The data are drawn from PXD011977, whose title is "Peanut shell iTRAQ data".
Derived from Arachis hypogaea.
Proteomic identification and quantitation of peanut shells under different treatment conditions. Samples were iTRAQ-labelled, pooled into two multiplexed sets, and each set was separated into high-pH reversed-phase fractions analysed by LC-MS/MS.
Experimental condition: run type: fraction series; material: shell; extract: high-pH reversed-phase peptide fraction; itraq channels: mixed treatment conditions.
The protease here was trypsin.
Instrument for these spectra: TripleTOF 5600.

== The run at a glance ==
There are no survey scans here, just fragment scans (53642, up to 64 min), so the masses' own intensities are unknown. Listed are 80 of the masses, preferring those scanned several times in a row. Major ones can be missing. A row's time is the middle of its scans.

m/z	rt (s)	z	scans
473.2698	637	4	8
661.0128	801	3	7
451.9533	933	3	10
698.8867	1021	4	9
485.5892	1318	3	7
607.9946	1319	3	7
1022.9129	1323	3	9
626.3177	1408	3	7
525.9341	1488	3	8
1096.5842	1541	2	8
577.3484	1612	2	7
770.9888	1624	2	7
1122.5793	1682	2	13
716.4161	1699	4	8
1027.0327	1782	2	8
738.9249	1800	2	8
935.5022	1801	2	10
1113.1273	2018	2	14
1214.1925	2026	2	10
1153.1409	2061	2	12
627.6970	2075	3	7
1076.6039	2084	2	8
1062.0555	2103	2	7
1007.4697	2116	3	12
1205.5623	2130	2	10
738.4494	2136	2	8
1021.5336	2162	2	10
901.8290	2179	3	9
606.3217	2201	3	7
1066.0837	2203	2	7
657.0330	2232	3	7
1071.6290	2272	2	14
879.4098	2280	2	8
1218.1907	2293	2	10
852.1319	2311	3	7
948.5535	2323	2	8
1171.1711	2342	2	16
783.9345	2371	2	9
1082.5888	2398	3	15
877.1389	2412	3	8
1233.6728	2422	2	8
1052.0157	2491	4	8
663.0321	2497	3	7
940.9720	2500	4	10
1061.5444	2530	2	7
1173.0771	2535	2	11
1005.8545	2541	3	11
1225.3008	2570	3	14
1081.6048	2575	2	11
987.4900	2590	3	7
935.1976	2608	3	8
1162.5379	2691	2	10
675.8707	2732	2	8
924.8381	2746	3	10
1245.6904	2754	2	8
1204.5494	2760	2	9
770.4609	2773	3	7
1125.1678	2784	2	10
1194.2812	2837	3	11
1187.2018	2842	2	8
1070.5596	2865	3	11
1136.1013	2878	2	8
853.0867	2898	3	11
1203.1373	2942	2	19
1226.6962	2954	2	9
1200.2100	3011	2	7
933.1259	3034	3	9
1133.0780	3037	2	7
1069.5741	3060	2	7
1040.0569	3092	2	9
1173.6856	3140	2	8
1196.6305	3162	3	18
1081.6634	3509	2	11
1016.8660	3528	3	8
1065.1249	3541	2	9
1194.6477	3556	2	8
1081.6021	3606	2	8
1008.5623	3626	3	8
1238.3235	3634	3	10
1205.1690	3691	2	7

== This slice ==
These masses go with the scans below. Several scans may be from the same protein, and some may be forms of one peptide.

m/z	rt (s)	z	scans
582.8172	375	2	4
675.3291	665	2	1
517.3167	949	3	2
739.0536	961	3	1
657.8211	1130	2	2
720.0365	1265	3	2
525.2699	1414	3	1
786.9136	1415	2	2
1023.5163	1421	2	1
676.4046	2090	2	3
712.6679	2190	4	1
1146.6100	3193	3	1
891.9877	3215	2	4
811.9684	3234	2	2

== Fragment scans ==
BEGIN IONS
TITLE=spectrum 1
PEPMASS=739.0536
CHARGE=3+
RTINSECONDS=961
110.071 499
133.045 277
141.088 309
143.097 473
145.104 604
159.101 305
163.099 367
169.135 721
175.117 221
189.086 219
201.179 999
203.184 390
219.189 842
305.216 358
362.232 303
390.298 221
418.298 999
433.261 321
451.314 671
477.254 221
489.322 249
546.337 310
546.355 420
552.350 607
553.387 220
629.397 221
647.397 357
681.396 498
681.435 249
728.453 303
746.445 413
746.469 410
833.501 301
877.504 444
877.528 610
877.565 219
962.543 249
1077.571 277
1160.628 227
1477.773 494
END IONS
ID: (itraq8)-IAGTVSEDTC(cam)PVETK(itraq8), very strong, 99%
Source protein: signal peptidase I (Ahy_A03g014392, A0A445DXM4)
Fragment assignments: 390.298 = a1; 418.298 = b1; 451.314 = y1; 546.355 = b3; 629.397 = b4-H2O; 647.397 = b4; 728.453 = b5-H2O; 746.469 = b5; 833.501 = b6; 877.528 = y5; 962.543 = b7; 1077.571 = b8

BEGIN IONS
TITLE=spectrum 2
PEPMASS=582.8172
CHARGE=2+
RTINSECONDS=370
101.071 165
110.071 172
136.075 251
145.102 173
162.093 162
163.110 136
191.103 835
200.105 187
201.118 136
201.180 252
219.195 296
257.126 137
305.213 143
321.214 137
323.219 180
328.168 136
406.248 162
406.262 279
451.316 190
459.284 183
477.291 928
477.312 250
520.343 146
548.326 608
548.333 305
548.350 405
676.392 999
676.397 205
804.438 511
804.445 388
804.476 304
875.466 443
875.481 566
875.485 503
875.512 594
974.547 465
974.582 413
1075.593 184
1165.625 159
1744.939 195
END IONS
ID: (itraq8)-TAAQQAVTA, very strong, 99%
Source protein: 40S ribosomal protein S4 (Ahy_A07g031815, A0A444YDJ9)
Fragment assignments: 101.071 = imm(Q); 191.103 = y2; 305.213 = whole tag; 406.262 = b1; 459.284 = b2-H2O; 477.291 = b2; 520.343 = a3; 548.333 = b3; 676.392 = b4; 804.445 = b5; 875.485 = b6; 974.547 = b7; 1075.593 = b8

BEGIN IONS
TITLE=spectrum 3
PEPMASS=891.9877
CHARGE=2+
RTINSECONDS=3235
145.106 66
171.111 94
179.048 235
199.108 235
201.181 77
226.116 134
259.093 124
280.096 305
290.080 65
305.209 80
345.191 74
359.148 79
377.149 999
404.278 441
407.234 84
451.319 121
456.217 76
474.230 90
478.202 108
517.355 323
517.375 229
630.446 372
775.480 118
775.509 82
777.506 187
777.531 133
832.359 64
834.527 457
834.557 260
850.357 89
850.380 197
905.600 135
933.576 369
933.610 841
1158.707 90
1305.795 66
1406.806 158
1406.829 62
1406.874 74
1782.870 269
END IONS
ID: (itraq8)-VIIFGVPGAFTPTC(cam), very strong, 99%
Source protein: Glutaredoxin-dependent peroxiredoxin (Ahy_B05g074802, Q06H32)
Fragment assignments: 171.111 = internal TP-CO; 179.048 = y1; 199.108 = internal TP; 280.096 = y2; 377.149 = y3; 404.278 = b1; 474.230 = internal PGAFT; 478.202 = y4; 517.375 = b2; 630.446 = b3; 777.506 = b4; 832.359 = y8-H2O; 834.527 = b5; 850.380 = y8; 933.610 = b6; 1158.707 = b9; 1305.795 = b10; 1406.829 = b11

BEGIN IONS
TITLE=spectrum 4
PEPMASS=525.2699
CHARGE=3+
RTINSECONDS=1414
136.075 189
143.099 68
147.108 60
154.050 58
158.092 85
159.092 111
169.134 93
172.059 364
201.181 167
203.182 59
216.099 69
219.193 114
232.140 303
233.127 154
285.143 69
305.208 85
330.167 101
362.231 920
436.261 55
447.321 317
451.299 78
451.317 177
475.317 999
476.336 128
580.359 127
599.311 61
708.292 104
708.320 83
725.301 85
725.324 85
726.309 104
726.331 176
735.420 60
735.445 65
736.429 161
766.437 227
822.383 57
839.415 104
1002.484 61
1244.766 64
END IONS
ID: (itraq8)-GIPYLNTYDGR isolated at M+1, weak, 40% or (itraq8)-GIPYLN(deam)TYDGR, very weak, 30% or none of these, very weak, 30%
Source protein: 40S ribosomal protein S4 (Ahy_A07g031815, A0A444YDJ9), if the peptide is right
Fragment assignments, assuming the first: 136.075 = imm(Y); 158.092 = y1-NH3; 216.099 = internal NT; 232.140 = y2; 362.231 = b1; 447.321 = a2; 475.317 = b2; 708.292 = y6-NH3; 725.324 = y6; 726.331 = y6 M+1; 735.445 = b4

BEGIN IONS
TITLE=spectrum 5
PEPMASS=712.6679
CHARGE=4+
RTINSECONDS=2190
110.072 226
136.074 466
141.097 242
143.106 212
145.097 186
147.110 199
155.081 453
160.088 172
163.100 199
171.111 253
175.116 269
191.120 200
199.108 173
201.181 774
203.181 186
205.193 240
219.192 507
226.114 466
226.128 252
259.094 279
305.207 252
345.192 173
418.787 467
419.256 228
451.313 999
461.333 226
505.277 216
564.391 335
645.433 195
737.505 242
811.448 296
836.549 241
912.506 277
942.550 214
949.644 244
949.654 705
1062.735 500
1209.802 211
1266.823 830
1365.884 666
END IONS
ID: (itraq8)-K(itraq8)VIIFGVPGAFTPTC(cam)SLK(itraq8), very strong, 99%
Source protein: Glutaredoxin-dependent peroxiredoxin (Ahy_B05g074802, Q06H32)
Fragment assignments: 155.081 = internal PG; 226.114 = internal PGA; 305.207 = whole tag; 418.787 = b2 2+; 451.313 = y1; 505.277 = y6 2+; 564.391 = y2; 737.505 = b1; 811.448 = y4; 912.506 = y5; 949.654 = b3; 1062.735 = b4; 1209.802 = b5; 1266.823 = b6; 1365.884 = b7

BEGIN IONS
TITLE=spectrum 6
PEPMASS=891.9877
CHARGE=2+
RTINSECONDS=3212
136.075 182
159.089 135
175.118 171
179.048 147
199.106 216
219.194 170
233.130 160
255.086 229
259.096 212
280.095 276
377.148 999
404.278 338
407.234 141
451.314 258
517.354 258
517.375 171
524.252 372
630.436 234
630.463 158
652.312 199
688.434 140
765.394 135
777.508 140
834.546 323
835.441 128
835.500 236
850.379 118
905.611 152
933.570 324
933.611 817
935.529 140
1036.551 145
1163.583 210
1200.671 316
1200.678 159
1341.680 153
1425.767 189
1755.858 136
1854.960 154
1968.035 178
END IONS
Same precursor as scan 3 and at about the same time. Recurring here: that scan's b2, b4, b5, b6, y1, y2, y3 and y8.
ID: (itraq8)-VIIFGVPGAFTPTC(cam), very strong, 99%
Source protein: Glutaredoxin-dependent peroxiredoxin (Ahy_B05g074802, Q06H32)
Fragment assignments: 179.048 = y1; 280.095 = y2; 377.148 = y3; 404.278 = b1; 517.375 = b2; 777.508 = b4; 834.546 = b5; 850.379 = y8; 905.611 = a6; 933.611 = b6

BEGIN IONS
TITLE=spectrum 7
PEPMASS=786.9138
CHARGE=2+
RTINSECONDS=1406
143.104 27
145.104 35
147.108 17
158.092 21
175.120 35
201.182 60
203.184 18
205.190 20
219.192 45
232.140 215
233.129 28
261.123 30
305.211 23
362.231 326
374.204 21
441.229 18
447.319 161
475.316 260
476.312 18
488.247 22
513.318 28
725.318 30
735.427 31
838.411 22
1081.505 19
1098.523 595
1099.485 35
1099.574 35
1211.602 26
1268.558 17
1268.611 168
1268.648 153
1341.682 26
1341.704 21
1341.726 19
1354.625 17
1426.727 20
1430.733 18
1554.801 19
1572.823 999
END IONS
ID: (itraq8)-GIPYLNTYDGR, very strong, 99%
Source protein: 40S ribosomal protein S4 (Ahy_A07g031815, A0A444YDJ9)
Fragment assignments: 158.092 = y1-NH3; 175.120 = y1; 232.140 = y2; 233.129 = internal PY-CO; 261.123 = internal PY; 305.211 = whole tag; 362.231 = b1; 374.204 = internal IPY; 447.319 = a2; 475.316 = b2; 488.247 = internal PYLN; 725.318 = y6; 735.427 = b4; 838.411 = y7; 1081.505 = y9-NH3; 1098.523 = y9; 1211.602 = y10; 1341.704 = b9; 1572.823 = parent

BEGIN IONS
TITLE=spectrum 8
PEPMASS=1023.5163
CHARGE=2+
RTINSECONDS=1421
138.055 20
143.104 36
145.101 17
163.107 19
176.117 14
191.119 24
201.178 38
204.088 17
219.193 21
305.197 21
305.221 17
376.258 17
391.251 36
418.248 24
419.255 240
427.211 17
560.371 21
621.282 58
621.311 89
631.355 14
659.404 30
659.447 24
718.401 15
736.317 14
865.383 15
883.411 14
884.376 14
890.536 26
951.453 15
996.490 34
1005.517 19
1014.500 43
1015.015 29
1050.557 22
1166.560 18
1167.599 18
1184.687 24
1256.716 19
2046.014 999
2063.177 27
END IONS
ID: (itraq8)-NPGGSYAVIFDAGSSGSR, weak, 60% or none of these, weak, 40%
Source protein: Apyrase (Ahy_A06g029304, A0A445CT59), if the peptide is right
Fragment assignments: 419.255 = b1; 736.317 = y8; 865.383 = y9-H2O; 996.490 = y10; 1014.500 = parent-H2O 2+; 1015.015 = parent-NH3 2+; 1050.557 = b8; 1166.560 = y12; 2046.014 = parent

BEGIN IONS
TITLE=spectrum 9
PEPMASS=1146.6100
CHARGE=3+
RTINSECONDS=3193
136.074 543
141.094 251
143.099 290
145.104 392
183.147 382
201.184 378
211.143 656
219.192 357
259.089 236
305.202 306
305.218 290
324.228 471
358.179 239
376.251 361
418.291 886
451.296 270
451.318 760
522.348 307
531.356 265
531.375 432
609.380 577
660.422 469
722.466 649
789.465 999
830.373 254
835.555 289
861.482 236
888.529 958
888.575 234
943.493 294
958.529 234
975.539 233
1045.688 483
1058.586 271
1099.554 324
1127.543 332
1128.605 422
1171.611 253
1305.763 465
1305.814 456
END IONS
ID: (itraq8)-LLEEVSTNDSTEDYTMPYPLIISAK(itraq8), very strong, 99%
Source protein: Histone-lysine N-methyltransferase (Ahy_A10g047058, A0A445B1D4)
Fragment assignments: 136.074 = imm(Y); 183.147 = internal PL-CO; 211.143 = internal PL; 305.202 = y3 2+; 324.228 = internal PLI; 418.291 = b1; 451.318 = y1; 522.348 = y2; 531.375 = b2; 609.380 = y3; 660.422 = b3; 722.466 = y4; 789.465 = b4; 835.555 = y5; 888.529 = b5; 1045.688 = y7; 1058.586 = b7-H2O; 1305.814 = y9

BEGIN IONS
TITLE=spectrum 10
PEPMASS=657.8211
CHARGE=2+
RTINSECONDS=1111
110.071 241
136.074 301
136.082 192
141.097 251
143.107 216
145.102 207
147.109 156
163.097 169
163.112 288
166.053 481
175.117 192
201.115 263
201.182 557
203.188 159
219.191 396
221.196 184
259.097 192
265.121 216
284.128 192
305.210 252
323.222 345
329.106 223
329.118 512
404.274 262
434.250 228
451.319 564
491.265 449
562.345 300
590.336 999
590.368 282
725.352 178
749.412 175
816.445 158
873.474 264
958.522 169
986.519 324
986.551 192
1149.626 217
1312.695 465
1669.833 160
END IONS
ID: (itraq8)-EGVPEGLYM(ox), very strong, 99%
Source protein: AAA+ ATPase domain-containing protein (Ahy_A06g027839, A0A445CPZ1)
Fragment assignments: 136.074 = imm(Y); 166.053 = y1; 265.121 = y2-CH4SO; 284.128 = internal PEG; 329.118 = y2; 434.250 = b1; 562.345 = a3; 590.336 = b3; 816.445 = b5; 873.474 = b6; 986.551 = b7; 1149.626 = b8

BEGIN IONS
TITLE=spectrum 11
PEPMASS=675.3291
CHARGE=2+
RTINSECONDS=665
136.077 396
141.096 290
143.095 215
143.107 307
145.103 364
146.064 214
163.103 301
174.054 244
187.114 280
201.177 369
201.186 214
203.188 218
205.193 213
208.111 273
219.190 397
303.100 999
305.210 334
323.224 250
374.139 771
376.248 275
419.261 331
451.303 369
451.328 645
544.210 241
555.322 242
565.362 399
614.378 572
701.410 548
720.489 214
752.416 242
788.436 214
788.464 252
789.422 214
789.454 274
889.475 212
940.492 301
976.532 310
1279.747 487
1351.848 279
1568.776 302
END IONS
ID: (ac)-MEASTSSYK(itraq8), very strong, 99%
Source protein: Maf-like protein (Ahy_A03g010149, A0A445DLB3)
Fragment assignments: 136.077 = imm(Y); 146.064 = a1; 303.100 = b2; 305.210 = whole tag; 374.139 = b3; 544.210 = b5-H2O; 614.378 = y2; 701.410 = y3; 788.436 = y4; 976.532 = y6

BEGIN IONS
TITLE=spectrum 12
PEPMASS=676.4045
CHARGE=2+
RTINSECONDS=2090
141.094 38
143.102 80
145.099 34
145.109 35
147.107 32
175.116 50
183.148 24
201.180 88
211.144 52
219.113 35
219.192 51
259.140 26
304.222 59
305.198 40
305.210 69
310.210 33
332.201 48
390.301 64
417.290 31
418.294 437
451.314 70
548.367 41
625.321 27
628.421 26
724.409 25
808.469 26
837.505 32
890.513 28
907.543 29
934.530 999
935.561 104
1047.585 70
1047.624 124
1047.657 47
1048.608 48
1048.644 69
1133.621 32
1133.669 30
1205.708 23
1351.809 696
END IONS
ID: FALLVEDLK(itraq8), moderate, 75% or none of these, very weak, 25%
Source protein: Glutaredoxin-dependent peroxiredoxin (Ahy_B05g074802, Q06H32), if the peptide is right
Fragment assignments: 219.113 = b2; 332.201 = b3; 451.314 = y1; 808.469 = y4; 890.513 = y5-NH3; 907.543 = y5; 1351.809 = parent

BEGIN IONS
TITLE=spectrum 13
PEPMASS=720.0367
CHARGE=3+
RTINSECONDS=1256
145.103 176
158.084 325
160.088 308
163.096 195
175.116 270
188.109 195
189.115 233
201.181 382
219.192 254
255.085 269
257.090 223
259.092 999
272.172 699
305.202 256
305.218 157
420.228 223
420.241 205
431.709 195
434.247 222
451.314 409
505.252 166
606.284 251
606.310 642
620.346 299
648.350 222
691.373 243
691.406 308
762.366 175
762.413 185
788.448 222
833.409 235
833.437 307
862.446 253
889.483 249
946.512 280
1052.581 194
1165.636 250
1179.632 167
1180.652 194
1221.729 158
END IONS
ID: (itraq8)-RNDGDFPYTGGSILVSR, strong, 90%
Source protein: Histone-lysine N-methyltransferase (Ahy_A10g047058, A0A445B1D4)
Fragment assignments: 175.116 = y1; 505.252 = b6 2+; 788.448 = y8; 862.446 = b5; 1052.581 = y10

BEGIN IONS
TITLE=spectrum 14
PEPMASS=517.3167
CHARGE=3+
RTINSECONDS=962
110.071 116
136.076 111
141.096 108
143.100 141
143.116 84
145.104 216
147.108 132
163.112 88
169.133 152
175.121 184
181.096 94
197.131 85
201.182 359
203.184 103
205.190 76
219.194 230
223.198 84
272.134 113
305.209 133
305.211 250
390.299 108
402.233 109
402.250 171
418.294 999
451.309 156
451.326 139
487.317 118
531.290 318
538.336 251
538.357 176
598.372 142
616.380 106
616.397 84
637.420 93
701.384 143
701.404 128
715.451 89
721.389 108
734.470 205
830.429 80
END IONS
ID: (itraq8)-LPTVTPVSK(itraq8), very strong, 99%
Source protein: AAA+ ATPase domain-containing protein (Ahy_A06g027839, A0A445CPZ1)
Fragment assignments: 305.211 = whole tag; 390.299 = a1; 418.294 = b1; 451.326 = y1; 538.357 = y2; 616.397 = b3; 637.420 = y3; 715.451 = b4; 734.470 = y4

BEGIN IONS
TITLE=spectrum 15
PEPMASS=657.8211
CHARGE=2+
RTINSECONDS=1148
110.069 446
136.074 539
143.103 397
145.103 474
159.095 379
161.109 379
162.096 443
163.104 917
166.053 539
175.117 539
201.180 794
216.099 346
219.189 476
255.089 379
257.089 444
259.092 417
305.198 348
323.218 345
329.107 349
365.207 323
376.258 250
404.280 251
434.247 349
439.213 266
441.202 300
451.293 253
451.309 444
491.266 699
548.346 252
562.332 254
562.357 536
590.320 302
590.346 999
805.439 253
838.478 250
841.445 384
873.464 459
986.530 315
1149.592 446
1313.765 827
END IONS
The same precursor as scan 10. Recurring here: that scan's b1, b3, b6, b7 and y1.
ID: (itraq8)-EGVPEGLYM(ox), very strong, 99%
Source protein: AAA+ ATPase domain-containing protein (Ahy_A06g027839, A0A445CPZ1)
Fragment assignments: 136.074 = imm(Y); 166.053 = y1; 434.247 = b1; 491.266 = b2; 562.357 = a3; 590.346 = b3; 873.464 = b6; 986.530 = b7; 1149.592 = b8

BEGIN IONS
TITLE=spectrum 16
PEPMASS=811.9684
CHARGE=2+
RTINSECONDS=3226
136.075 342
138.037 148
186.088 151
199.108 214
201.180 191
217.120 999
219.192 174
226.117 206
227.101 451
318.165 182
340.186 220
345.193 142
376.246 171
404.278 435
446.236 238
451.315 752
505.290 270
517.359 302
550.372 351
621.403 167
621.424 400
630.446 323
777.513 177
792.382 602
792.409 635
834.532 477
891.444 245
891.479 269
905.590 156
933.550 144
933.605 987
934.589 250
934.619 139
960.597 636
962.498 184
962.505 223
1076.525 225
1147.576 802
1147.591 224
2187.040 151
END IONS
Relative to scan 3, this peptide measures about 160.04 Da lighter. The peaks in common include that scan's b1, b3, b4, b5 and b6. Shifted by that mass: scan 3's y4 to 318.165 (y3 here).
ID: (itraq8)-VIIFGVPGAFTPT, very strong, 99%
Source protein: Glutaredoxin-dependent peroxiredoxin (Ahy_B05g074802, Q06H32)
Fragment assignments: 199.108 = y2-H2O; 217.120 = y2; 226.117 = internal PGA; 318.165 = y3; 404.278 = b1; 517.359 = b2; 630.446 = b3; 777.513 = b4; 834.532 = b5; 933.605 = b6

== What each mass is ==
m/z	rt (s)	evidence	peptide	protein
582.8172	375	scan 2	(itraq8)-TAAQQAVTA	40S ribosomal protein S4 (A0A444YDJ9)
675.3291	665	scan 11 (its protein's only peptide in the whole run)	(ac)-MEASTSSYK(itraq8)	Maf-like protein (A0A445DLB3) (rests on one peptide)
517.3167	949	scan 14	(itraq8)-LPTVTPVSK(itraq8)	AAA+ ATPase domain-containing protein (A0A445CPZ1)
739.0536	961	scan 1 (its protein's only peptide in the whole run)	(itraq8)-IAGTVSEDTC(cam)PVETK(itraq8)	signal peptidase I (A0A445DXM4) (rests on one peptide)
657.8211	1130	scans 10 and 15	(itraq8)-EGVPEGLYM(ox)	AAA+ ATPase domain-containing protein (A0A445CPZ1)
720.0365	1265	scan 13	(itraq8)-RNDGDFPYTGGSILVSR	Histone-lysine N-methyltransferase (A0A445B1D4)
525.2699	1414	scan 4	(itraq8)-GIPYLNTYDGR isolated at M+1 (only a guess)	40S ribosomal protein S4 (A0A444YDJ9), if the peptide is right
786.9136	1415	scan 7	(itraq8)-GIPYLNTYDGR	40S ribosomal protein S4 (A0A444YDJ9)
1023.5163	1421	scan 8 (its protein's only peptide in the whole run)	(itraq8)-NPGGSYAVIFDAGSSGSR (uncertain)	Apyrase (A0A445CT59), if the peptide is right (rests on one peptide)
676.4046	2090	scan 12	FALLVEDLK(itraq8) (uncertain)	Glutaredoxin-dependent peroxiredoxin (Q06H32), if the peptide is right
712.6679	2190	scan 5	(itraq8)-K(itraq8)VIIFGVPGAFTPTC(cam)SLK(itraq8)	Glutaredoxin-dependent peroxiredoxin (Q06H32)
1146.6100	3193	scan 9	(itraq8)-LLEEVSTNDSTEDYTMPYPLIISAK(itraq8)	Histone-lysine N-methyltransferase (A0A445B1D4)
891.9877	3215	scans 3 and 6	(itraq8)-VIIFGVPGAFTPTC(cam)	Glutaredoxin-dependent peroxiredoxin (Q06H32)
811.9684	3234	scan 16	(itraq8)-VIIFGVPGAFTPT	Glutaredoxin-dependent peroxiredoxin (Q06H32)

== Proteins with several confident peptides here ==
- Scans 2 and 7: 2 peptides of 40S ribosomal protein S4 (Ahy_A07g031815, A0A444YDJ9). These scans cover residues 135-145 and 256-264 of its 264 residues. Scan 4 may belong here too.
- Scans 3, 5, 6 and 16: 3 peptides of Glutaredoxin-dependent peroxiredoxin (Ahy_B05g074802, Q06H32). These scans cover residues 37-54 of its 162 residues. Scan 12 may belong here too.
- Scans 9 and 13: 2 peptides of Histone-lysine N-methyltransferase (Ahy_A10g047058, A0A445B1D4). These scans cover residues 438-454 and 552-576 of its 726 residues.
- Scans 10, 14 and 15: 2 peptides of AAA+ ATPase domain-containing protein (Ahy_A06g027839, A0A445CPZ1). These scans cover residues 55-63 and 438-446 of its 446 residues.